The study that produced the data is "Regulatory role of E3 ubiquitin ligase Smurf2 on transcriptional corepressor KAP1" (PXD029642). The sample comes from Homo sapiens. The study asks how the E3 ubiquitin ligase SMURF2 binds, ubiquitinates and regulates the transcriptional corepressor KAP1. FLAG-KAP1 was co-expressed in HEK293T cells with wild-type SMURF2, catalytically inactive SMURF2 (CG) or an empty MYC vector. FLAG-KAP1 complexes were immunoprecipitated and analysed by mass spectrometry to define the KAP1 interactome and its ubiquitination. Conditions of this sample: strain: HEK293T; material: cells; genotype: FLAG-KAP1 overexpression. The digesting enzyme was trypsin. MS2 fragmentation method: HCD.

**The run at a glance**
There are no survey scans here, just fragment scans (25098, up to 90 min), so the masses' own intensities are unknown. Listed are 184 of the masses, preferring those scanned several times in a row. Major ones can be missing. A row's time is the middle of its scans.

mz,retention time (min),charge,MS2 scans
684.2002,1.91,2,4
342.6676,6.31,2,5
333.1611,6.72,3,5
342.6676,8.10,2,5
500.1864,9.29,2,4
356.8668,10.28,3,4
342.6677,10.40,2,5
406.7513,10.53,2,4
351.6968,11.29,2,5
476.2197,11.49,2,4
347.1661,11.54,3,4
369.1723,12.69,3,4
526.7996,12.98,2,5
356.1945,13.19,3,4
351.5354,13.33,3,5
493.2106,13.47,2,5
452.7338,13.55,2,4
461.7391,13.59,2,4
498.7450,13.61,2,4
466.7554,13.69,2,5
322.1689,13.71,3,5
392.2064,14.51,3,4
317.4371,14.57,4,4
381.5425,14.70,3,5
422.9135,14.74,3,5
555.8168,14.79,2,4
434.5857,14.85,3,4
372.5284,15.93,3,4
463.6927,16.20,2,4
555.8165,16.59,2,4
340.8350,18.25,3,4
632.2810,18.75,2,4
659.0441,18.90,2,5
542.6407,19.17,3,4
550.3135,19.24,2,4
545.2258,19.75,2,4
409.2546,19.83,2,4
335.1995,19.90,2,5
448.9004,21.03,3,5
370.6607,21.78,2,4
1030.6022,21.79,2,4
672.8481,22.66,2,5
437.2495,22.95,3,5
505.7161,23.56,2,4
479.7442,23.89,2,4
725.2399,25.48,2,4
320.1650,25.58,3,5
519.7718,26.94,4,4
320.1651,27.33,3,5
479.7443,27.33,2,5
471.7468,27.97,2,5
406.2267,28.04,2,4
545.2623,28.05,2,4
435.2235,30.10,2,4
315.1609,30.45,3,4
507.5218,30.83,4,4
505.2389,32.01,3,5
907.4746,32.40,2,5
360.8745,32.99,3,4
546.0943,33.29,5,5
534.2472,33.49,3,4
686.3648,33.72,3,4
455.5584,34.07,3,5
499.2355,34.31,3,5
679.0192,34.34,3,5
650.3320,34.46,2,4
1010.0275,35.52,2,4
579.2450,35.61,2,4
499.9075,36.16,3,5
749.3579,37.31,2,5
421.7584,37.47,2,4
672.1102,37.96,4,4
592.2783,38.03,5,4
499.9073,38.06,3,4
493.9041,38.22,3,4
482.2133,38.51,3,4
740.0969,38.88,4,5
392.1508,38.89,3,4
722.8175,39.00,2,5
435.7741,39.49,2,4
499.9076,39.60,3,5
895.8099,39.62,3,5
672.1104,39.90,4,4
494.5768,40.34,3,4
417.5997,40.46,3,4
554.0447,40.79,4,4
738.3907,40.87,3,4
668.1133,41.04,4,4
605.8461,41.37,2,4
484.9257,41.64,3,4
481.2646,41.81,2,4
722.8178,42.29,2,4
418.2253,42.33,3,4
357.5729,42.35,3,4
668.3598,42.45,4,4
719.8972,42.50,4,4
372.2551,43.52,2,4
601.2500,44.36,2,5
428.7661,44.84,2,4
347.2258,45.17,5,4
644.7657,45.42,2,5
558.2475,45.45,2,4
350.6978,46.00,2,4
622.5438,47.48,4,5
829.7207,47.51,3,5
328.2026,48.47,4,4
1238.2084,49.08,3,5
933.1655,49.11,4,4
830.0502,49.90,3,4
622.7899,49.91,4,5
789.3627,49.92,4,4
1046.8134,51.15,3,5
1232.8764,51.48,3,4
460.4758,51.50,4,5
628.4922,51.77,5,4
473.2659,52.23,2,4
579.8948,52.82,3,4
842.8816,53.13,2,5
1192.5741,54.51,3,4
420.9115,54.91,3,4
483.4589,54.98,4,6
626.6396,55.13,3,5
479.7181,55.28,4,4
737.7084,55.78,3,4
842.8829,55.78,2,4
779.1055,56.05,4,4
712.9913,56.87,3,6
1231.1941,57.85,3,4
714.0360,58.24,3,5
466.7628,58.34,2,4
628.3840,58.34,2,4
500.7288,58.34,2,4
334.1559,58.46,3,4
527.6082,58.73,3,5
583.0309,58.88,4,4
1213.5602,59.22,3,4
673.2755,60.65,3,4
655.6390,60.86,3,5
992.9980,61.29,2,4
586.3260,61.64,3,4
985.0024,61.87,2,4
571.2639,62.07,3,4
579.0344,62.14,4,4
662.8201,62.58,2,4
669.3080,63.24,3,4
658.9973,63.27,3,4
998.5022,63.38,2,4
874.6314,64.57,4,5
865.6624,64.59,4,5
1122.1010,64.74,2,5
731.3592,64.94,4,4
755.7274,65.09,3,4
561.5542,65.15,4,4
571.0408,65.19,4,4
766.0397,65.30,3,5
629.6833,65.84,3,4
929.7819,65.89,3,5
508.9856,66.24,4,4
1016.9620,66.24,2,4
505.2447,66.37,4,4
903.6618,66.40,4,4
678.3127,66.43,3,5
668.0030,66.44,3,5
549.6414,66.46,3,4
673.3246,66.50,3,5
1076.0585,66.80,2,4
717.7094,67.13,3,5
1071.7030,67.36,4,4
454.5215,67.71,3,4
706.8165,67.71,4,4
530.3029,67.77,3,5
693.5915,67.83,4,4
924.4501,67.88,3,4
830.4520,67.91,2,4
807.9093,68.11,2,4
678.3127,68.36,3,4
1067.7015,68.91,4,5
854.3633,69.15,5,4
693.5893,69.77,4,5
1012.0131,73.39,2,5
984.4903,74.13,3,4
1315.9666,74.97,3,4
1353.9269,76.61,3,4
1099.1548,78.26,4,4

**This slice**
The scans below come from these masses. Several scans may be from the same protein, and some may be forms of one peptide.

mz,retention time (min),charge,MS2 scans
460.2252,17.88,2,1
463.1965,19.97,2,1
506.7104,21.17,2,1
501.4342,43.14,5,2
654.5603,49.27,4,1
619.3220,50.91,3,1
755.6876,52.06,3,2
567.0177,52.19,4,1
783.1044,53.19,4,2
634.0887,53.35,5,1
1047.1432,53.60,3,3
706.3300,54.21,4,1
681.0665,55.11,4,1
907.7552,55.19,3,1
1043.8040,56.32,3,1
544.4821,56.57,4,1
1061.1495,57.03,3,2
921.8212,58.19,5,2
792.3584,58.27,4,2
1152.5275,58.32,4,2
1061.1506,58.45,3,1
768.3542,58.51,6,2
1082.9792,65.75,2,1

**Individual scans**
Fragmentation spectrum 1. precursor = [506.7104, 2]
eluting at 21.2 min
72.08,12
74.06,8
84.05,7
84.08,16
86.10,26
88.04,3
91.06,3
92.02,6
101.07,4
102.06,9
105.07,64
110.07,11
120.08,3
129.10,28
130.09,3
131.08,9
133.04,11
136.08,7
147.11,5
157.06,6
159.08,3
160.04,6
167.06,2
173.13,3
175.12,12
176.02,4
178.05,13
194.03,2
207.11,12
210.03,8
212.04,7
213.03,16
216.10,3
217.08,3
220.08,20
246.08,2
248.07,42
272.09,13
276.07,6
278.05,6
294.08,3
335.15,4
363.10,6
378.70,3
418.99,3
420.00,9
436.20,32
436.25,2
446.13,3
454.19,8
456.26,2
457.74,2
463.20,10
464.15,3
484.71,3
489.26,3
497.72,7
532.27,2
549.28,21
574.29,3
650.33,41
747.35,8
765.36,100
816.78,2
Possible identities:
  SC(+57.02)DTLTC(+57.02)R - 99%
Ions assigned: 765.36 y6+, 248.07 b2+, 650.33 y5+, 436.20 y3+, 86.10 L/I immonium, 549.28 y4+, 220.08 a2+, 175.12 y1+, 133.04 C(cam) immonium, 463.20 y7++, 454.19 y7-H2O++, 74.06 T immonium, 747.35 y6-H2O+, 363.10 b3+, 276.07 C(+57.02)D internal, 335.15 y2+, 464.15 b4+, 446.13 b4-H2O+, 217.08 DT internal, 88.04 D immonium

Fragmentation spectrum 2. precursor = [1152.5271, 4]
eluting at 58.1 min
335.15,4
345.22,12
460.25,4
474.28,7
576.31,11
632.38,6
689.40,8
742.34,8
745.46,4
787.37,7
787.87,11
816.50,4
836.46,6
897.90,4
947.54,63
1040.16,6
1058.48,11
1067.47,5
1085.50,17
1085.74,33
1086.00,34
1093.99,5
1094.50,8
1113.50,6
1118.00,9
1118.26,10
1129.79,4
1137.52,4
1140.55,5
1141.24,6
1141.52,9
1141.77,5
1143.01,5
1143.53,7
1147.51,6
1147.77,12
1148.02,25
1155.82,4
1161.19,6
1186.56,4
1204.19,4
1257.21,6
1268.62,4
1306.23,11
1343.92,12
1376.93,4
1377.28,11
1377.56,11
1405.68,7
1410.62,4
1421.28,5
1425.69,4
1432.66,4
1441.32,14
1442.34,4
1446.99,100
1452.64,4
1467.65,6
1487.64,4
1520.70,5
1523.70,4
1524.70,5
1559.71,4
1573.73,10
Possible identities:
  HEPLVLFC(+57.02)ESC(+57.02)DTLTC(+57.02)RDC(+57.02)QLNAHKDHQYQFLEDAVR isolated at M+2 - 90%
Ions assigned: 1446.99 y35+++, 1086.00 y35++++ 2nd isotope, 1085.74 y35++++ isotope, 1148.02 precursor-NH3++++ isotope, 1085.50 y35++++, 1343.92 y32+++, 1147.77 precursor-NH3++++, 345.22 y3+, 576.31 b5+, 1306.23 y31+++, 689.40 b6+, 1405.68 y11+, 1257.21 y30+++, 1147.51 precursor-H2O++++, 836.46 b7+, 1040.16 y25+++, 1140.55 y9+, 1067.47 b26+++, 1520.70 y12+, 1452.64 y23++, 1487.64 b12+, 1268.62 y10+, 460.25 y4+, 1410.62 b23++, 1376.93 y33+++, 1559.71 y25++, 1186.56 y19++

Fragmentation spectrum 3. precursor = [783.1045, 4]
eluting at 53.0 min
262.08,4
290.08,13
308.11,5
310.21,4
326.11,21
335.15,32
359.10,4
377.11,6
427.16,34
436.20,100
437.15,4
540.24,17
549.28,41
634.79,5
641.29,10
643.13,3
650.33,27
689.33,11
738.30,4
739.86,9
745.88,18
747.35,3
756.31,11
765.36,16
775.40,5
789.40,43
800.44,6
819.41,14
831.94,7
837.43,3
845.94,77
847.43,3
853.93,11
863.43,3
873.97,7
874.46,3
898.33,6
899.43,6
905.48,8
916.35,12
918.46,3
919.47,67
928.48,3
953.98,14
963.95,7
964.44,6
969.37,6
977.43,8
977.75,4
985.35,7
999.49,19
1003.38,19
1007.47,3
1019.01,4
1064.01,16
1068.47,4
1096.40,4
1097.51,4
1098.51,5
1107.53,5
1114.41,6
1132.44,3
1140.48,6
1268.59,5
Against scan 1, this peptide measures about 2116.98 Da heavier. Recurring here: scan 1's y2+, y3+, y4+, y5+ and y6+.
Possible identities:
  TVYC(+57.02)NVHKHEPLVLFC(+57.02)ESC(+47.98)DTLTC(+57.02)R - 90%
Ions assigned: 436.20 y3+, 845.94 b14++, 919.47 b15++, 789.40 b13++, 549.28 y4+, 335.15 y2+, 650.33 y5+, 999.49 b16++, 1003.38 y8+, 765.36 y6+, 1064.01 b17++, 290.08 C(+57.02)E internal, 916.35 y7+, 739.86 b12++, 1114.41 y9-H2O+, 377.11 C(+57.02)ES internal, 898.33 y7-H2O+, 634.79 b10++, 1268.59 b10+, 1098.51 b18-H2O++, 308.11 FC(+57.02) internal, 1107.53 b18++, 359.10 C(+57.02)ES-H2O internal, 437.15 FC(+57.02)E internal, 310.21 PLV internal, 262.08 TC(+57.02) internal, 837.43 b14-NH3++, 747.35 y6-H2O+, 1132.44 y9+

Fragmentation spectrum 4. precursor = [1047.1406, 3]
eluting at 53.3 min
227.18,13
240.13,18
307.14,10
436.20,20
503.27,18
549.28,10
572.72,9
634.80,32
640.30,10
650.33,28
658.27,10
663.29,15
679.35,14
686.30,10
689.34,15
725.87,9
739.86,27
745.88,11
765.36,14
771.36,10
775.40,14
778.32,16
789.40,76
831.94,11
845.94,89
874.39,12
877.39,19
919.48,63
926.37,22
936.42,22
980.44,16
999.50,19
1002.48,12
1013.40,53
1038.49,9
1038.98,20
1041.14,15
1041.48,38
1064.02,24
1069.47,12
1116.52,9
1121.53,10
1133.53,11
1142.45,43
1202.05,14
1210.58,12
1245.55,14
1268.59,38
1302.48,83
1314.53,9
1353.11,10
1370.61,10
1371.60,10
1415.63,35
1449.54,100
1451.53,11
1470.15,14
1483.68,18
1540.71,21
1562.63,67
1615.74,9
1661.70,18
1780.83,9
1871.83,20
Possible identities: no peptide assigned

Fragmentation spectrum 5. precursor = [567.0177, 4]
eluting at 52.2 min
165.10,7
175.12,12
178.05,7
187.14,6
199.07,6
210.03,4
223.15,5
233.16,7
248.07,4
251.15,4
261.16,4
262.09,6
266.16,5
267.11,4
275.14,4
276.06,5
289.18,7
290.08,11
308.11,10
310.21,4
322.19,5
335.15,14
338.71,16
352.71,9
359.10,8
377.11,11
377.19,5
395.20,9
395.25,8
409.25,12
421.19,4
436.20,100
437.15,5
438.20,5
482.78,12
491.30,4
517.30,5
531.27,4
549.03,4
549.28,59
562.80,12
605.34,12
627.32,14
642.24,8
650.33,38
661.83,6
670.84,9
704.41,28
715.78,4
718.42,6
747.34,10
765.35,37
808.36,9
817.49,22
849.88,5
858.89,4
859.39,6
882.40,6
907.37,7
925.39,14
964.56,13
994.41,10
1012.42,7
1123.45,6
Against scan 1, this peptide measures about 1252.64 Da heavier. Shared peaks include scan 1's y1+, y2+, y3+, y4+, y5+ and y6+.
Possible identities:
  KHEPLVLFC(+57.02)ESC(+57.02)DTLTC(+57.02)R - 99%
Ions assigned: 436.20 y3+, 549.28 y4+, 650.33 y5+, 765.35 y6+, 704.41 b6+, 817.49 b7+, 335.15 y2+, 627.32 b10++, 925.39 y7+, 964.56 b8+, 409.25 b7++, 562.80 b9++, 482.78 b8++, 175.12 y1+, 605.34 b5+, 290.08 C(+57.02)E internal, 377.11 C(+57.02)ES internal, 994.41 y8-H2O+, 308.11 FC(+57.02) internal, 747.34 y6-H2O+, 670.84 b11++, 395.20 b3+, 352.71 b6++, 808.36 b13++, 359.10 C(+57.02)ES-H2O internal, 642.24 y10-H2O++, 233.16 LF-CO internal, 1012.42 y8+, 907.37 y7-H2O+, 661.83 b11-H2O++, 262.09 TC(+57.02) internal, 1123.45 y9-H2O+, 859.39 b14++ isotope, 849.88 b14-H2O++, 276.06 C(+57.02)D internal, 266.16 b2+, 377.19 b3-H2O+, 437.15 FC(+57.02)E internal, 858.89 b14++, 275.14 y4++, 267.11 HE internal, 248.07 SC(+57.02) internal, 261.16 LF internal, 715.78 y11-H2O++, 310.21 PLV internal, 421.19 LFC(+57.02) internal, 531.27 y4-H2O+

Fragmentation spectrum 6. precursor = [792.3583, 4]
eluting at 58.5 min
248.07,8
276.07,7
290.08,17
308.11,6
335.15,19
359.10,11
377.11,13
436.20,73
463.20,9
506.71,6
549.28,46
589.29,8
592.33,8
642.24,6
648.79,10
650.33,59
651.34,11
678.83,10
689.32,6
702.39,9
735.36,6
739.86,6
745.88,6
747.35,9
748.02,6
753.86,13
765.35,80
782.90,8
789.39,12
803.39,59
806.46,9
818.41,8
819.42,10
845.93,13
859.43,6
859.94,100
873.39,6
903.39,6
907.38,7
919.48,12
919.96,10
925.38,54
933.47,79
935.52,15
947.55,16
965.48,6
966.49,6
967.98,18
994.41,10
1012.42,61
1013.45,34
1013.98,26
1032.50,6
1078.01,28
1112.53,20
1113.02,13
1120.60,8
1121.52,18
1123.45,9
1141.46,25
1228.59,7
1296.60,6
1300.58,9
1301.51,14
Against scan 3, this peptide measures about 37.02 Da heavier. The peaks in common include that scan's y2+, y3+, y4+, y5+ and y6+.
Possible identities:
  TVYC(+57.02)NVHK(+27.99)HEPLVLFC(+57.02)ESC(+57.02)DTLTC(+57.02)R - 70%
  T(+27.99)VYC(+57.02)NVHKHEPLVLFC(+57.02)ESC(+57.02)DTLTC(+57.02)R - 15%
Ions assigned (first sequence): 859.94 b14++, 765.35 y6+, 933.47 b15++, 436.20 y3+, 1012.42 y8+, 803.39 b13++, 650.33 y5+, 925.38 y7+, 549.28 y4+, 1013.45 b8-NH3+, 1078.01 b17++, 1141.46 y9+, 1112.53 b18-H2O++, 335.15 y2+, 1121.52 b18++, 290.08 C(+57.02)E internal, 753.86 b12++, 1113.02 b18-NH3++, 377.11 C(+57.02)ES internal, 359.10 C(+57.02)ES-H2O internal, 994.41 y8-H2O+, 648.79 b10++, 1300.58 b21-H2O++, 1123.45 y9-H2O+, 747.35 y6-H2O+, 463.20 y7++, 248.07 SC(+57.02) internal, 907.38 y7-H2O+, 276.07 C(+57.02)D internal, 308.11 FC(+57.02) internal, 506.71 y8++, 642.24 y10-H2O++, 748.02 b18+++, 873.39 b21+++

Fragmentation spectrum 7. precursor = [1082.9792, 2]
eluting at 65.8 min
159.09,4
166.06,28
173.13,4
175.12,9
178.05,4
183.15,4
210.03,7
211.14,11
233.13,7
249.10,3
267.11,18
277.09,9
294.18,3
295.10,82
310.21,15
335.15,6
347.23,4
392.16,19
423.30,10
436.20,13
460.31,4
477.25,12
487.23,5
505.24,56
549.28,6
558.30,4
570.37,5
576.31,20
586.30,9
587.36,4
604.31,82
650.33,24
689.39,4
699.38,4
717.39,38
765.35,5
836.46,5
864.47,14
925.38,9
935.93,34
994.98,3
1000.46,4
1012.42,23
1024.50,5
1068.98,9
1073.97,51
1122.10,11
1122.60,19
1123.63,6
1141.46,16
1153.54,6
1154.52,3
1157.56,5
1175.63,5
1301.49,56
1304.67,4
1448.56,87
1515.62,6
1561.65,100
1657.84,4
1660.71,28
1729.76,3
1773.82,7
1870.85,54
Relative to scan 5, this peptide measures about 100.10 Da lighter. Recurring here: scan 5's y1+, y2+, y3+, y4+, y5+, y6+, y7+ and y8+. Moved by the same mass: that scan's b2+ to 166.06 (b1+ here), b3+ to 295.10 (b2+ here), b5+ to 505.24 (b4+ here), b6+ to 604.31 (b5+ here), b7+ to 717.39 (b6+ here).
Possible identities:
  (+27.99)-HEPLVLFC(+57.02)ESC(+57.02)DTLTC(+57.02)R - 85%
Ions assigned: 1561.65 y12+, 1448.56 y11+, 295.10 b2+, 604.31 b5+, 505.24 b4+, 1301.49 y10+, 1870.85 y15+, 1073.97 precursor-H2O++, 717.39 b6+, 935.93 y15++, 1660.71 y13+, 166.06 b1+, 650.33 y5+, 1012.42 y8+, 576.31 a5+, 392.16 b3+, 267.11 a2+, 1141.46 y9+, 310.21 PLV internal, 864.47 b7+, 436.20 y3+, 477.25 a4+, 211.14 PL internal, 423.30 PLVL internal, 175.12 y1+, 277.09 b2-H2O+, 925.38 y7+, 586.30 b5-H2O+, 1153.54 b9+, 1515.62 b12+, 549.28 y4+, 335.15 y2+, 570.37 PLVLF internal, 1024.50 b8+, 765.35 y6+, 836.46 a7+, 487.23 b4-H2O+, 699.38 b6-H2O+, 183.15 PL-CO internal, 689.39 a6+, 1729.76 b14+

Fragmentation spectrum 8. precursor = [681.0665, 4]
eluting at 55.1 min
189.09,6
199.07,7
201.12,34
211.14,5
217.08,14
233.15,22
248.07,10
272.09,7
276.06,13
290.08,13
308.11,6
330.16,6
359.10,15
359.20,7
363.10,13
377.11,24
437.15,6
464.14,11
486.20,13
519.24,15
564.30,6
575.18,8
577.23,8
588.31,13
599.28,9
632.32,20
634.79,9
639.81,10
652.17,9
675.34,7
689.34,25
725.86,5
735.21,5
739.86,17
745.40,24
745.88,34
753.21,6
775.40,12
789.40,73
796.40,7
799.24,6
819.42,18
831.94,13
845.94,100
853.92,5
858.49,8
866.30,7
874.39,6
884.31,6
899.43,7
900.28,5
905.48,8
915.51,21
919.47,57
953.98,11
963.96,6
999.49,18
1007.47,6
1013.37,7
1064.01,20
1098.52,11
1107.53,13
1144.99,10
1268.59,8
Compared with scan 3, this peptide measures about 408.15 Da lighter. Shared peaks include scan 3's b10++, b12++, b13++, b14++, b15++, b16++, b17++ and b18++.
Possible identities:
  TVYC(+57.02)NVHKHEPLVLFC(+57.02)ESC(+57.02)DTL - 99%
Ions assigned: 845.94 b14++, 789.40 b13++, 919.47 b15++, 201.12 b2+, 377.11 C(+57.02)ES internal, 233.15 y2+, 1064.01 b17++, 999.49 b16++, 739.86 b12++, 359.10 C(+57.02)ES-H2O internal, 217.08 ES internal, 290.08 C(+57.02)E internal, 1107.53 b18++, 276.06 C(+57.02)D internal, 363.10 SC(+57.02)D internal, 1098.52 b18-H2O++, 464.14 SC(+57.02)DT internal, 248.07 SC(+57.02) internal, 634.79 b10++, 577.23 y5-H2O+, 1268.59 b10+, 199.07 ES-H2O internal, 1013.37 y8-H2O+, 866.30 y7-H2O+, 189.09 ES-CO internal, 437.15 FC(+57.02)E internal, 884.31 y7+, 330.16 y3-H2O+, 874.39 b7+, 308.11 FC(+57.02) internal, 564.30 b14+++, 211.14 PL internal

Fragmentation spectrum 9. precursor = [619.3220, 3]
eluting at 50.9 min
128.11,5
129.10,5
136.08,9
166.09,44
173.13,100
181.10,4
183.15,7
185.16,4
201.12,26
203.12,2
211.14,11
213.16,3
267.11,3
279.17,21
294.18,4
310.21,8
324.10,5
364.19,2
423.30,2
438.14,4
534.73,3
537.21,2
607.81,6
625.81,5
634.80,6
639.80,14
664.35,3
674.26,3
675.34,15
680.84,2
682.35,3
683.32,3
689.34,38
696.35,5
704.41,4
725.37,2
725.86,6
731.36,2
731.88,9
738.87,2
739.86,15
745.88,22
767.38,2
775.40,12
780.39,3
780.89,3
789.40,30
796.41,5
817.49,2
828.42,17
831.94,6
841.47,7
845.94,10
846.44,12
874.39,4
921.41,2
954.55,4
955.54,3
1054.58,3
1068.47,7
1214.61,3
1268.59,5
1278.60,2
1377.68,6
Compared with scan 8, this peptide measures about 865.29 Da lighter. The peaks in common include scan 8's b2+, b7+, b10+, b10++, b12++, b13++ and b14++.
Possible identities:
  TVYC(+57.02)NVHKHEPLVLF - 99%
Ions assigned: 173.13 a2+, 166.09 y1+, 789.40 b13++, 201.12 b2+, 279.17 y2+, 828.42 y13++, 739.86 b12++, 846.44 b14++ isotope, 211.14 PL internal, 845.94 b14++, 136.08 Y immonium, 310.21 PLV internal, 183.15 PL-CO internal, 634.80 b10++, 324.10 YC(+57.02) internal, 1268.59 b10+, 185.16 LV-CO internal, 874.39 b7+, 438.14 YC(+57.02)N internal, 213.16 LV internal, 267.11 HE internal, 780.89 b13-NH3++, 683.32 b11++, 780.39 b13-H2O++, 537.21 VYC(+57.02)N internal, 731.36 b12-NH3++, 423.30 PLVL internal, 364.19 b3+

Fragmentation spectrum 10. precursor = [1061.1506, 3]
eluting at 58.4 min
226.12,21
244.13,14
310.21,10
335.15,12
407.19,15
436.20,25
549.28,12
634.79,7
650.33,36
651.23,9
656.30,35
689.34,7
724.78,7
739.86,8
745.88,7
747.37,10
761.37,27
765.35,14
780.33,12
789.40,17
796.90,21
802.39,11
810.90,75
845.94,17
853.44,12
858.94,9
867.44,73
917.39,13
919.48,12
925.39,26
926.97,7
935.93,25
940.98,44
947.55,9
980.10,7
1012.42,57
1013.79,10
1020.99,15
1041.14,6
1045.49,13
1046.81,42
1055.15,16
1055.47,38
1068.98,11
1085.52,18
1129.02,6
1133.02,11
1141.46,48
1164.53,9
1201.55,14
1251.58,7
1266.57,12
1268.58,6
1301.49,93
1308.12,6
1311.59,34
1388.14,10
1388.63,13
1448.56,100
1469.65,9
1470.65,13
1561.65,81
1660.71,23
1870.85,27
Compared with scan 3, this peptide measures about 52.04 Da heavier. The peaks in common include scan 3's y2+, y3+, y4+, y5+ and y6+.
Possible identities:
  (+43.01)-TVYC(+57.02)NVHKHEPLVLFC(+57.02)ESC(+57.02)DTLTC(+57.02)R - 80%
Ions assigned: 1448.56 y11+, 1301.49 y10+, 1561.65 y12+, 810.90 b13++, 867.44 b14++, 1012.42 y8+, 1141.46 y9+, 940.98 b15++, 1055.47 precursor-NH3+++, 650.33 y5+, 656.30 b10++, 1311.59 b10+, 1870.85 y15+, 761.37 b12++, 925.39 y7+, 935.93 y15++, 436.20 y3+, 1660.71 y13+, 226.12 b2-H2O+, 1085.52 b17++, 1055.15 precursor-H2O+++, 1020.99 b16++, 407.19 b3+, 244.13 b2+, 1201.55 y19++, 765.35 y6+, 1045.49 b8+, 917.39 b7+, 780.33 b6+, 1266.57 b20++, 335.15 y2+, 549.28 y4+, 1068.98 y17++, 1133.02 y18++, 802.39 b13-NH3++, 310.21 PLV internal, 1388.14 y22++, 1469.65 y23++, 858.94 b14-NH3++, 1164.53 b9-H2O+, 724.78 y11++, 980.10 y23+++, 1308.12 y21++

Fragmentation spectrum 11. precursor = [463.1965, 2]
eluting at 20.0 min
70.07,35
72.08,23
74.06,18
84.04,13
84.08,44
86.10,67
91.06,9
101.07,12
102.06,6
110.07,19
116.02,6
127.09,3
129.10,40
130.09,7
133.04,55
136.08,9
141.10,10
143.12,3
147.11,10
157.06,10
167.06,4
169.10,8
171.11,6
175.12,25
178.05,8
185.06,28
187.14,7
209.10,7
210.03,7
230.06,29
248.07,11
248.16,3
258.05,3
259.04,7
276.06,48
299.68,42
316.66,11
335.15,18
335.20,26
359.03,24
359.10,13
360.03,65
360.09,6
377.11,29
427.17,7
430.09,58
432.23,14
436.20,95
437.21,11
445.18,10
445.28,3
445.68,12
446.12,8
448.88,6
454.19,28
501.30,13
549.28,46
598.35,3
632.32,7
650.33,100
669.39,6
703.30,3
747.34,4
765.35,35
Compared with scan 1, this peptide measures about 87.03 Da lighter. Shared peaks include that scan's y1+, y2+, y3+, y4+, y5+ and y6+. Moved by the same mass: scan 1's b3+ to 276.06 (b2+ here), b4+ to 377.11 (b3+ here).
Possible identities:
  C(+57.02)DTLTC(+57.02)R - 99%
Ions assigned: 650.33 y5+, 436.20 y3+, 86.10 L/I immonium, 133.04 a1+, 276.06 b2+, 549.28 y4+, 765.35 y6+, 377.11 b3+, 454.19 precursor-H2O++, 175.12 y1+, 74.06 T immonium, 335.15 y2+, 359.10 b3-H2O+, 248.07 a2+, 316.66 y5-H2O++, 632.32 y5-H2O+, 258.05 b2-H2O+

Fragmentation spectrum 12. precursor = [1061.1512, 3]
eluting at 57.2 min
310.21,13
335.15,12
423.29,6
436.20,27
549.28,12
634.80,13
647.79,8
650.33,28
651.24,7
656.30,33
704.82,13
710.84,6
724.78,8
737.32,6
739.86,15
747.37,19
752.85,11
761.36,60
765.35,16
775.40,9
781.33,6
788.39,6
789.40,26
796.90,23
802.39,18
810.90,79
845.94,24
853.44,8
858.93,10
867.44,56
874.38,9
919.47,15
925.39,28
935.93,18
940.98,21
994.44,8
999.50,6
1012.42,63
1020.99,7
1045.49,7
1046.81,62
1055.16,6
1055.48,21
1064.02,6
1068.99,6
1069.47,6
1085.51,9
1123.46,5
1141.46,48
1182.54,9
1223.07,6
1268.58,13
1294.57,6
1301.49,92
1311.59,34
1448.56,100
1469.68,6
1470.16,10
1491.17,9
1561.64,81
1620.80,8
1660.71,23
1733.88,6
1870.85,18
Compared with scan 3, the neutral mass is about 52.04 Da heavier. Shared peaks include that scan's y2+, y3+, y4+, y5+ and y6+.
Possible identities:
  TVYC(+57.02)NVHK(+43.01)HEPLVLFC(+57.02)ESC(+57.02)DTLTC(+57.02)R - 90%
Ions assigned: 1448.56 y11+, 1301.49 y10+, 1561.64 y12+, 810.90 b13++, 1012.42 y8+, 761.36 b12++, 867.44 b14++, 1141.46 y9+, 1311.59 b10+, 656.30 b10++, 650.33 y5+, 925.39 y7+, 436.20 y3+, 1660.71 y13+, 1055.48 precursor-NH3+++, 940.98 b15++, 935.93 y15++, 1870.85 y15+, 802.39 b13-NH3++, 765.35 y6+, 310.21 PLV internal, 704.82 b11++, 335.15 y2+, 549.28 y4+, 752.85 b12-NH3++, 858.93 b14-NH3++, 874.38 b7+, 1182.54 b9+, 1085.51 b17++, 1491.17 y23++, 994.44 y23+++, 1620.80 b13+, 724.78 y11++, 647.79 b10-NH3++, 1020.99 b16++, 1045.49 b8+, 1733.88 b14+, 1055.16 precursor-H2O+++, 1294.57 b10-NH3+, 737.32 b6+, 423.29 PLVL internal, 1068.99 y17++, 781.33 y12++, 1223.07 y19++, 1123.46 y9-H2O+

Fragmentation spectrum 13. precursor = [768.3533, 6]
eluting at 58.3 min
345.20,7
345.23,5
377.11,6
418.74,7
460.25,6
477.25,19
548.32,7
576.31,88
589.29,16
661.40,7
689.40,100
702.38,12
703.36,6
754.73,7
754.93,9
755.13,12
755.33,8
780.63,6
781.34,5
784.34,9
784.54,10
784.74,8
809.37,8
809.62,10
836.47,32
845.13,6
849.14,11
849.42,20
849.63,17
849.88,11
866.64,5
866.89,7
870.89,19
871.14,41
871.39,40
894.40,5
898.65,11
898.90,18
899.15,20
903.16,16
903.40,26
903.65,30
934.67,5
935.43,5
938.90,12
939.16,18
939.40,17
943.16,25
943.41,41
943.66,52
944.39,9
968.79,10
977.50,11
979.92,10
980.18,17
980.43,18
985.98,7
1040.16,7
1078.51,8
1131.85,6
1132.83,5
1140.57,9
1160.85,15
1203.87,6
Possible identities:
  HEPLVLFC(+57.02)ESC(+57.02)DTLTC(+57.02)RDC(+57.02)QLNAHKDHQYQFLEDAVR - 90%
Ions assigned: 689.40 b6+, 576.31 b5+, 836.47 b7+, 477.25 b4+, 589.29 y5+, 1160.85 y28+++, 702.38 y6+, 977.50 y8+, 968.79 y23+++, 1140.57 y9+, 1078.51 y26+++, 1040.16 y25+++, 418.74 b7++, 548.32 a5+, 345.20 b6++, 985.98 y16++, 661.40 a6+, 377.11 C(+57.02)ES internal, 460.25 y4+, 1203.87 y29+++, 1131.85 y27+++, 345.23 y3+

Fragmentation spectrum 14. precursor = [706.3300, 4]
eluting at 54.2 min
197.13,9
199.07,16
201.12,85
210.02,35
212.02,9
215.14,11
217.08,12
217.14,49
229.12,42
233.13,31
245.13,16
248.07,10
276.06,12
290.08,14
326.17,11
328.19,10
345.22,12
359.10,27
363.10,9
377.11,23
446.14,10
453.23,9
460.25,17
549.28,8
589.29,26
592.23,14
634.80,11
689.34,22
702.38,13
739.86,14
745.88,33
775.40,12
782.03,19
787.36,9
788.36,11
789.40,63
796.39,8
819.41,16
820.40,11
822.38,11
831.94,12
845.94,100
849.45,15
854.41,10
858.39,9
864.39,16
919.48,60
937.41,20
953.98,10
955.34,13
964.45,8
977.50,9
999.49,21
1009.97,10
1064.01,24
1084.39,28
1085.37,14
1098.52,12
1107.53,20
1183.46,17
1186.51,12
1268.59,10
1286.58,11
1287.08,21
Against scan 8, the neutral mass is about 101.05 Da heavier. Recurring here: that scan's b10++, b12++, b13++, b14++, b15++, b16++, b17++ and b18++.
Possible identities:
  TVYC(+57.02)NVHKHEPLVLFC(+57.02)ESC(+57.02)DTLT - 90%
Ions assigned: 845.94 b14++, 201.12 b2+, 789.40 b13++, 919.48 b15++, 359.10 C(+57.02)ES-H2O internal, 1064.01 b17++, 377.11 C(+57.02)ES internal, 1287.08 b21-NH3++, 999.49 b16++, 1107.53 b18++, 739.86 b12++, 1098.52 b18-H2O++, 215.14 y2-H2O+, 1286.58 b21-H2O++, 634.80 b10++, 1268.59 b10+, 363.10 SC(+57.02)D internal

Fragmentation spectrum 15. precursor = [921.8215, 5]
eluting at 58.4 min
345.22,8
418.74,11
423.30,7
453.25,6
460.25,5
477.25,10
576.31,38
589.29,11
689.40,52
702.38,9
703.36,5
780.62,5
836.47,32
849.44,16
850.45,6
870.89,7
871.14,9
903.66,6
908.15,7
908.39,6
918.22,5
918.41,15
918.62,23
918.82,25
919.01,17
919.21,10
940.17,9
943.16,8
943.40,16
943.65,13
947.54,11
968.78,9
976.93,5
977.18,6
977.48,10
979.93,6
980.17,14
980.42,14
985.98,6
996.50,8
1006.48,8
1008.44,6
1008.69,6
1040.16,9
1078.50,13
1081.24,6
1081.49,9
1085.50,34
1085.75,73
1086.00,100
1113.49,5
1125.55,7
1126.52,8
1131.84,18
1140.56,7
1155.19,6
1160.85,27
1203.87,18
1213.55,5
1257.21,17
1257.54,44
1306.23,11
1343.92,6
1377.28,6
Same neutral mass as scan 13, in a different charge state and at about the same time. Shared peaks include scan 13's y9+, y16++, y23+++, y25+++, y26+++, y27+++, y28+++ and y29+++.
Possible identities:
  HEPLVLFC(+57.02)ESC(+57.02)DTLTC(+57.02)RDC(+57.02)QLNAHKDHQYQFLEDAVR - 99%
Ions assigned: 689.40 b6+, 1257.54 y30+++ isotope, 576.31 b5+, 836.47 b7+, 1160.85 y28+++, 918.82 precursor-NH3^5 2nd isotope, 918.62 precursor-NH3^5 isotope, 1203.87 y29+++, 1131.84 y27+++, 1257.21 y30+++, 919.01 precursor-NH3^5 3rd isotope, 849.44 y7+, 918.41 precursor-NH3^5, 1078.50 y26+++, 1306.23 y31+++, 589.29 y5+, 418.74 b7++, 977.48 y16-NH3++, 477.25 b4+, 702.38 y6+, 968.78 y23+++, 1040.16 y25+++, 1006.48 y24+++, 345.22 y3+, 996.50 b8+, 1125.55 b9+, 1140.56 y9+, 423.30 PLVL internal, 1343.92 y32+++, 985.98 y16++, 460.25 y4+, 918.22 precursor-H2O^5

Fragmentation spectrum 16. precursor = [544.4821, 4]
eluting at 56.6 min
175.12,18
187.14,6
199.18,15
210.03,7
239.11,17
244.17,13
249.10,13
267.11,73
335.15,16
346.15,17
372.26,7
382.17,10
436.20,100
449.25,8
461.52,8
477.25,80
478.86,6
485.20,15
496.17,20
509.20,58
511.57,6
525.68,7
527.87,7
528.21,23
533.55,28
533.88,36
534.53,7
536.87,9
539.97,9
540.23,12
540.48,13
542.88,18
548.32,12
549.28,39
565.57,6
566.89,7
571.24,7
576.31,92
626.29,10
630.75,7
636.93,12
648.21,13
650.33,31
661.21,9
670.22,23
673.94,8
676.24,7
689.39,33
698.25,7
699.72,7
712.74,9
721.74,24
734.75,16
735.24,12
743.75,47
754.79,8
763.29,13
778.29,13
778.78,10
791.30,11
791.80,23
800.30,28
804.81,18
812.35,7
Compared with scan 7, the neutral mass is about 9.96 Da heavier. Shared peaks include scan 7's y1+, y2+, y3+, y4+ and y5+.
Possible identities:
  HEPLVLFC(+57.02)ESC(+57.02)DTLTC(+57.02)R, carrying a potassium ion in place of a proton (+37.956 Da) at an undetermined site - 90%
Ions assigned: 436.20 y3+, 576.31 b5+, 477.25 b4+, 267.11 b2+, 743.75 y11++, 549.28 y4+, 689.39 b6+, 650.33 y5+, 800.30 y12++, 791.80 y12-NH3++, 670.22 y10++, 175.12 y1+, 804.81 b13-H2O++, 239.11 a2+, 346.15 b3-H2O+, 734.75 y11-H2O++, 335.15 y2+, 249.10 b2-H2O+, 763.29 b12++, 540.48 precursor-NH3++++ isotope, 548.32 a5+, 735.24 y11-NH3++, 540.23 precursor-NH3++++, 791.30 y12-H2O++, 661.21 y10-H2O++, 539.97 precursor-H2O++++, 449.25 a4+, 525.68 y8++

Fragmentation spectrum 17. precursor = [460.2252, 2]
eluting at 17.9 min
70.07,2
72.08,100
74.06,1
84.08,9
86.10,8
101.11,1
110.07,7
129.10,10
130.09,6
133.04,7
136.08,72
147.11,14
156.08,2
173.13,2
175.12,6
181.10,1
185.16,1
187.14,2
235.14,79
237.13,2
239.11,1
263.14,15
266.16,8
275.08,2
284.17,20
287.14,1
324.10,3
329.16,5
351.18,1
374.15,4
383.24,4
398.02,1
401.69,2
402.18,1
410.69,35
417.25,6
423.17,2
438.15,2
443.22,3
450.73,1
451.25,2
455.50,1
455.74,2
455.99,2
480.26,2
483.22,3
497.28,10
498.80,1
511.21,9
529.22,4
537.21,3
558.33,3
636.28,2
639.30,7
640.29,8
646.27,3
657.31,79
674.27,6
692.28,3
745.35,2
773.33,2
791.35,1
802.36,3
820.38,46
Possible identities:
  VYC(+57.02)NVHK - 99%
Ions assigned: 72.08 V immonium, 657.31 y5+, 235.14 a2+, 136.08 Y immonium, 820.38 y6+, 410.69 y6++, 284.17 y2+, 263.14 b2+, 147.11 y1+, 497.28 y4+, 129.10 y1-H2O+, 84.08 K-NH3 immonium, 511.21 C(+57.02)NVH internal, 640.29 y5-NH3+, 266.16 y2-H2O+, 133.04 C(cam) immonium, 110.07 H immonium, 130.09 y1-NH3+, 329.16 y5++, 383.24 y3+, 374.15 C(+57.02)NV internal, 537.21 b4+, 324.10 YC(+57.02) internal, 275.08 C(+57.02)N internal, 636.28 b5+, 423.17 b3+, 237.13 VH internal, 480.26 y4-NH3+, 351.18 NVH internal, 402.18 y6-NH3++, 101.11 K immonium

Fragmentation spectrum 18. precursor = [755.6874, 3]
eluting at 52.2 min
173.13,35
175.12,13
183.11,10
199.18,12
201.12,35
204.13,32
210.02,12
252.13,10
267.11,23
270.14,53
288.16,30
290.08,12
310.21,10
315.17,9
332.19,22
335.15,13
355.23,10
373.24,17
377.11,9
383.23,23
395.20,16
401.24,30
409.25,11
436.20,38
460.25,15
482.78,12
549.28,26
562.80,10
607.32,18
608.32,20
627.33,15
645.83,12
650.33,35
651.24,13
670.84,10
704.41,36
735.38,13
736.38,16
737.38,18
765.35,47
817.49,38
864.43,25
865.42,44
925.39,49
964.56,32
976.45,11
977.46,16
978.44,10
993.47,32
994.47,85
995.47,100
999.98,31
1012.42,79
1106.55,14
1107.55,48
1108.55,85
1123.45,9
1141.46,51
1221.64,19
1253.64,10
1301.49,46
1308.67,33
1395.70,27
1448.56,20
The same neutral mass as scan 5, at another charge and at about the same time. Shared peaks include scan 5's y1+, y2+, y3+, y4+, y5+, y6+, y7+ and y8+.
Possible identities:
  KHEPLVLFC(+57.02)ESC(+57.02)DTLTC(+57.02)R - 99%
Ions assigned: 1012.42 y8+, 1141.46 y9+, 925.39 y7+, 765.35 y6+, 1301.49 y10+, 436.20 y3+, 817.49 b7+, 704.41 b6+, 650.33 y5+, 964.56 b8+, 549.28 y4+, 1448.56 y11+, 395.20 b3+, 627.33 b10++, 651.24 y10++, 335.15 y2+, 175.12 y1+, 482.78 b8++, 409.25 b7++, 1253.64 b10+, 670.84 b11++, 310.21 PLV internal, 562.80 b9++, 1123.45 y9-H2O+, 377.11 C(+57.02)ES internal

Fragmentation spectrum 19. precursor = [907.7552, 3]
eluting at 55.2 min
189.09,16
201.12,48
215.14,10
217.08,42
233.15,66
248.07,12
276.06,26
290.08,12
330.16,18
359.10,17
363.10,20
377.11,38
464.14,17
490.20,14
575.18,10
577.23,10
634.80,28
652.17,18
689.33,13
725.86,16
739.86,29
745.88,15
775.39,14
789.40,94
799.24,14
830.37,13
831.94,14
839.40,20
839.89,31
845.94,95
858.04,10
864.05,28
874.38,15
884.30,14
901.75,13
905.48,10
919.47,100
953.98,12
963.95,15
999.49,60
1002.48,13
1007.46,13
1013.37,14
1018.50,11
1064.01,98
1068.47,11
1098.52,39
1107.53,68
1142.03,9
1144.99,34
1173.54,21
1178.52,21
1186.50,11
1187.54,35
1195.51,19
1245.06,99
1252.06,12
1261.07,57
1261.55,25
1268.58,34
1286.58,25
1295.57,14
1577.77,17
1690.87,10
The same neutral mass as scan 8, at another charge and at about the same time. Recurring here: that scan's b13++, b14++, b15++, b16++, b17++, b18++, y2+ and y7+.
Possible identities:
  TVYC(+57.02)NVHKHEPLVLFC(+57.02)ESC(+57.02)DTL - 99%
Ions assigned: 919.47 b15++, 1245.06 b20++, 1064.01 b17++, 845.94 b14++, 789.40 b13++, 1107.53 b18++, 233.15 y2+, 999.49 b16++, 1261.07 y20++, 201.12 b2+, 217.08 ES internal, 1098.52 b18-H2O++, 377.11 C(+57.02)ES internal, 1187.54 b19++, 1268.58 b10+, 739.86 b12++, 634.80 b10++, 276.06 C(+57.02)D internal, 1286.58 b21-H2O++, 1178.52 b19-H2O++, 363.10 SC(+57.02)D internal, 330.16 y3-H2O+, 359.10 C(+57.02)ES-H2O internal, 464.14 SC(+57.02)DT internal, 1577.77 b13+, 189.09 ES-CO internal, 874.38 b7+, 490.20 y4-H2O+, 1013.37 y8-H2O+, 884.30 y7+, 1295.57 b21++, 1002.48 b8+, 901.75 precursor-H2O+++, 1252.06 y20-H2O++, 248.07 SC(+57.02) internal, 290.08 C(+57.02)E internal, 1690.87 b14+, 577.23 y5-H2O+, 215.14 y2-H2O+

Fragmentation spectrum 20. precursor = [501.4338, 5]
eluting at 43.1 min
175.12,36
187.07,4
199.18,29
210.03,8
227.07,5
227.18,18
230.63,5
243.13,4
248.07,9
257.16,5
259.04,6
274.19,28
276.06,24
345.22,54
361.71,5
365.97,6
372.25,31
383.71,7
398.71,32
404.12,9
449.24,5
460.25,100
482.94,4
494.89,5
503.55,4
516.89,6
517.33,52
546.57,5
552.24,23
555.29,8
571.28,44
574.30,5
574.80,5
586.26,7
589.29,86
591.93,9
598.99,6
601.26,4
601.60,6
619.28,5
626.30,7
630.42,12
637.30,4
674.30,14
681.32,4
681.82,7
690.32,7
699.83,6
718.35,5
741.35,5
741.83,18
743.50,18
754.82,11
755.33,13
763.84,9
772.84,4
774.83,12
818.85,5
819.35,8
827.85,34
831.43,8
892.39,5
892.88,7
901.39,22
Possible identities:
  DC(+57.02)QLNAH(+15.99)KDHQYQFLEDAVR - 30%
  DC(+57.02)QLNAHKDH(+15.99)QYQFLEDAVR - 30%
Ions assigned (first sequence): 460.25 y4+, 589.29 y5+, 345.22 y3+, 571.28 y5-H2O+, 175.12 y1+, 827.85 b13++, 274.19 y2+, 276.06 b2+, 552.24 b13+++, 901.39 b14++, 754.82 b12-H2O++, 248.07 a2+, 404.12 b3+, 831.43 y7-H2O+, 819.35 b13-NH3++, 892.88 b14-NH3++, 601.60 b14+++ isotope, 818.85 b13-H2O++, 892.39 b14-H2O++, 230.63 y4++, 257.16 y2-NH3+, 243.13 LE internal, 187.07 DA internal, 601.26 b14+++

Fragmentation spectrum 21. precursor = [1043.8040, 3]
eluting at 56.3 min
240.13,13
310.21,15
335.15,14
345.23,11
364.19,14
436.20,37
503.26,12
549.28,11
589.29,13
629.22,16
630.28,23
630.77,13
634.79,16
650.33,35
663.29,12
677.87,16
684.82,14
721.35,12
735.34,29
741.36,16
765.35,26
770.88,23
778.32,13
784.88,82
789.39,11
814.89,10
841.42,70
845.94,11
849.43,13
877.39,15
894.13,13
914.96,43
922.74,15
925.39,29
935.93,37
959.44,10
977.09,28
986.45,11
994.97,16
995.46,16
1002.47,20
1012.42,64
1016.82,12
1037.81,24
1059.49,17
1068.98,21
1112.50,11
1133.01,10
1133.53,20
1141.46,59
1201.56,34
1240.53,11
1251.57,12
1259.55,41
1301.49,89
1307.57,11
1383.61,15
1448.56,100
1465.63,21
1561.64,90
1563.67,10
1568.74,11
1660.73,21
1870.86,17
The same neutral mass as scan 3, in a different charge state, but 3 min later. A modification may sit on another residue here, which would move the fragments between the two sites. Recurring here: that scan's y2+, y3+, y4+, y5+ and y6+.
Possible identities:
  TVYC(+47.98)NVHKHEPLVLFC(+57.02)ESC(+57.02)DTLTC(+57.02)R - 85%
Ions assigned: 1448.56 y11+, 1561.64 y12+, 1301.49 y10+, 784.88 b13++, 841.42 b14++, 1012.42 y8+, 1141.46 y9+, 914.96 b15++, 1259.55 b10+, 436.20 y3+, 935.93 y15++, 650.33 y5+, 1201.56 y19++, 735.34 b12++, 925.39 y7+, 977.09 y23+++, 765.35 y6+, 1037.81 precursor-H2O+++, 630.28 b10++, 1068.98 y17++, 1660.73 y13+, 1059.49 b17++, 1870.86 y15+, 629.22 b5+, 994.97 b16++, 1383.61 y22++, 310.21 PLV internal, 922.74 y22+++, 335.15 y2+, 364.19 b3+, 1112.50 b9-H2O+, 986.45 b16-NH3++, 1568.74 b13+, 1240.53 b20++, 549.28 y4+, 1133.01 y18++

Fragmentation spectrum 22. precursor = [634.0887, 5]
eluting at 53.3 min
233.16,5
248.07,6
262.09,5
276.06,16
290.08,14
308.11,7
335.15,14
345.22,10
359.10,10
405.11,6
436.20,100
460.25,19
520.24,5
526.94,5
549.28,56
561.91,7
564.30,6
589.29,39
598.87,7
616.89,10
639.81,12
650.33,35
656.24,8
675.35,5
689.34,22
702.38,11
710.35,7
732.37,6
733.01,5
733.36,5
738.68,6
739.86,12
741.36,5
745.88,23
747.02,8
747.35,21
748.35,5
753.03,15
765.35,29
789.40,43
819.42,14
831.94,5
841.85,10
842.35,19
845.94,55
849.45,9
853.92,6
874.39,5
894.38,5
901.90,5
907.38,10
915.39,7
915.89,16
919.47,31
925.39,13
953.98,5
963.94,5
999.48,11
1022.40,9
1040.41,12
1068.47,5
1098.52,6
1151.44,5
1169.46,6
Against scan 7, this peptide measures about 1001.46 Da heavier. The peaks in common include that scan's y2+, y3+, y4+, y5+, y6+ and y7+.
Possible identities:
  TVYC(+57.02)NVHKHEPLVLFC(+57.02)ES(+27.99)C(+57.02)DTLTC(+57.02)R - 90%
Ions assigned: 436.20 y3+, 549.28 y4+, 845.94 b14++, 789.40 b13++, 650.33 y5+, 919.47 b15++, 765.35 y6+, 276.06 S(+27.99)C(+57.02) internal, 335.15 y2+, 290.08 C(+57.02)E internal, 925.39 y7+, 1040.41 y8+, 739.86 b12++, 907.38 y7-H2O+, 1022.40 y8-H2O+, 656.24 y10-H2O++, 308.11 FC(+57.02) internal, 405.11 C(+57.02)ES(+27.99) internal, 1169.46 y9+, 564.30 b14+++, 248.07 S(+27.99)C(+57.02)-CO internal, 1151.44 y9-H2O+, 262.09 TC(+57.02) internal, 874.39 b7+

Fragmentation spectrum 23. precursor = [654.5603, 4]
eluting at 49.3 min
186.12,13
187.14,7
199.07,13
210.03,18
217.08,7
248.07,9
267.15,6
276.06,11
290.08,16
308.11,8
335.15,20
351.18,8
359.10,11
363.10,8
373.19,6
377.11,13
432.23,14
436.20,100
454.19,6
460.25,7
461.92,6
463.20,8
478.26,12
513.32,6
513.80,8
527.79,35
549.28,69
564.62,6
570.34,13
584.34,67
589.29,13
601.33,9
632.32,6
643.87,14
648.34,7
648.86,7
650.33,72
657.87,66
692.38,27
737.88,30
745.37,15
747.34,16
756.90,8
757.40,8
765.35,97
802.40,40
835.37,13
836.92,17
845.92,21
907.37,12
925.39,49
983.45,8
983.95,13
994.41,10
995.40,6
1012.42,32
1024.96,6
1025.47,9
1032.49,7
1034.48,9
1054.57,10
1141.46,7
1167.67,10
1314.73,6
Relative to scan 5, the neutral mass is about 350.17 Da heavier. Shared peaks include scan 5's y2+, y3+, y4+, y5+, y6+, y7+ and y8+. Moved by the same mass, divided by the ion's charge: scan 5's b3+ to 745.37 (b6+ here), b6+ to 1054.57 (b9+ here), b6++ to 527.79 (b9++ here), b7+ to 1167.67 (b10+ here), b7++ to 584.34 (b10++ here).
Possible identities:
  NVHKHEPLVLFC(+57.02)ESC(+57.02)DTLTC(+57.02)R - 99%
Ions assigned: 436.20 y3+, 765.35 y6+, 650.33 y5+, 549.28 y4+, 584.34 b10++, 657.87 b11++, 925.39 y7+, 802.40 b13++, 527.79 b9++, 1012.42 y8+, 737.88 b12++, 845.92 b14++, 335.15 y2+, 836.92 b14-H2O++, 290.08 C(+57.02)E internal, 747.34 y6-H2O+, 745.37 b6+, 983.95 b16++ isotope, 199.07 ES-H2O internal, 377.11 C(+57.02)ES internal, 186.12 a2+, 478.26 b8++, 907.37 y7-H2O+, 276.06 C(+57.02)D internal, 359.10 C(+57.02)ES-H2O internal, 1054.57 b9+, 994.41 y8-H2O+, 1167.67 b10+, 1025.47 b17-NH3++, 248.07 SC(+57.02) internal, 983.45 b16++, 463.20 y7++, 351.18 b3+, 363.10 SC(+57.02)D internal, 308.11 FC(+57.02) internal, 217.08 ES internal, 1141.46 y9+, 632.32 y5-H2O+, 454.19 y7-H2O++, 995.40 y8-NH3+, 373.19 b6++, 1314.73 b11+, 1024.96 b17-H2O++

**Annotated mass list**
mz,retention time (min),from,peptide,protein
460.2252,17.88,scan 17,VYC(+57.02)NVHK,TRIM28
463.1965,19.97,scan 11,C(+57.02)DTLTC(+57.02)R,TRIM28
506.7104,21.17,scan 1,SC(+57.02)DTLTC(+57.02)R,TRIM28
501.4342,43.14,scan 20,DC(+57.02)QLNAH(+15.99)KDHQYQFLEDAVR (only a guess),"TRIM28, if the peptide is right"
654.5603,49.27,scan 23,NVHKHEPLVLFC(+57.02)ESC(+57.02)DTLTC(+57.02)R,TRIM28
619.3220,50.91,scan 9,TVYC(+57.02)NVHKHEPLVLF,TRIM28
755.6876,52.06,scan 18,KHEPLVLFC(+57.02)ESC(+57.02)DTLTC(+57.02)R,TRIM28
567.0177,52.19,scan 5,KHEPLVLFC(+57.02)ESC(+57.02)DTLTC(+57.02)R,TRIM28
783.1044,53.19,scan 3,TVYC(+57.02)NVHKHEPLVLFC(+57.02)ESC(+47.98)DTLTC(+57.02)R,TRIM28
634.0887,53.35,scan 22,TVYC(+57.02)NVHKHEPLVLFC(+57.02)ES(+27.99)C(+57.02)DTLTC(+57.02)R,TRIM28
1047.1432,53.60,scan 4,not assigned,-
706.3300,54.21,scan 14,TVYC(+57.02)NVHKHEPLVLFC(+57.02)ESC(+57.02)DTLT,TRIM28
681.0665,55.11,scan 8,TVYC(+57.02)NVHKHEPLVLFC(+57.02)ESC(+57.02)DTL,TRIM28
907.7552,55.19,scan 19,TVYC(+57.02)NVHKHEPLVLFC(+57.02)ESC(+57.02)DTL,TRIM28
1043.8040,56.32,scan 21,TVYC(+47.98)NVHKHEPLVLFC(+57.02)ESC(+57.02)DTLTC(+57.02)R,TRIM28
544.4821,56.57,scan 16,"HEPLVLFC(+57.02)ESC(+57.02)DTLTC(+57.02)R, carrying a potassium ion in place of a proton (+37.956 Da) at an undetermined site",TRIM28
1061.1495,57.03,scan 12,TVYC(+57.02)NVHK(+43.01)HEPLVLFC(+57.02)ESC(+57.02)DTLTC(+57.02)R,TRIM28
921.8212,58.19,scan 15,HEPLVLFC(+57.02)ESC(+57.02)DTLTC(+57.02)RDC(+57.02)QLNAHKDHQYQFLEDAVR,TRIM28
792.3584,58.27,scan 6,TVYC(+57.02)NVHK(+27.99)HEPLVLFC(+57.02)ESC(+57.02)DTLTC(+57.02)R (uncertain),"TRIM28, if the peptide is right"
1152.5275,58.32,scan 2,HEPLVLFC(+57.02)ESC(+57.02)DTLTC(+57.02)RDC(+57.02)QLNAHKDHQYQFLEDAVR isolated at M+2,TRIM28
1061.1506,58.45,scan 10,(+43.01)-TVYC(+57.02)NVHKHEPLVLFC(+57.02)ESC(+57.02)DTLTC(+57.02)R (uncertain),"TRIM28, if the peptide is right"
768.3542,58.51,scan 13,HEPLVLFC(+57.02)ESC(+57.02)DTLTC(+57.02)RDC(+57.02)QLNAHKDHQYQFLEDAVR,TRIM28
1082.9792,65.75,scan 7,(+27.99)-HEPLVLFC(+57.02)ESC(+57.02)DTLTC(+57.02)R,TRIM28

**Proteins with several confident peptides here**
- Scans 1, 2, 3, 5, 7, 8, 9, 11, 12, 13, 14, 15, 16, 17, 18, 19, 21, 22 and 23: 11 peptides of Transcription intermediary factor 1-beta (TRIM28, Q13263). These scans cover residues 206-250 of its 835 residues. Scans 6, 10 and 20 may belong here too.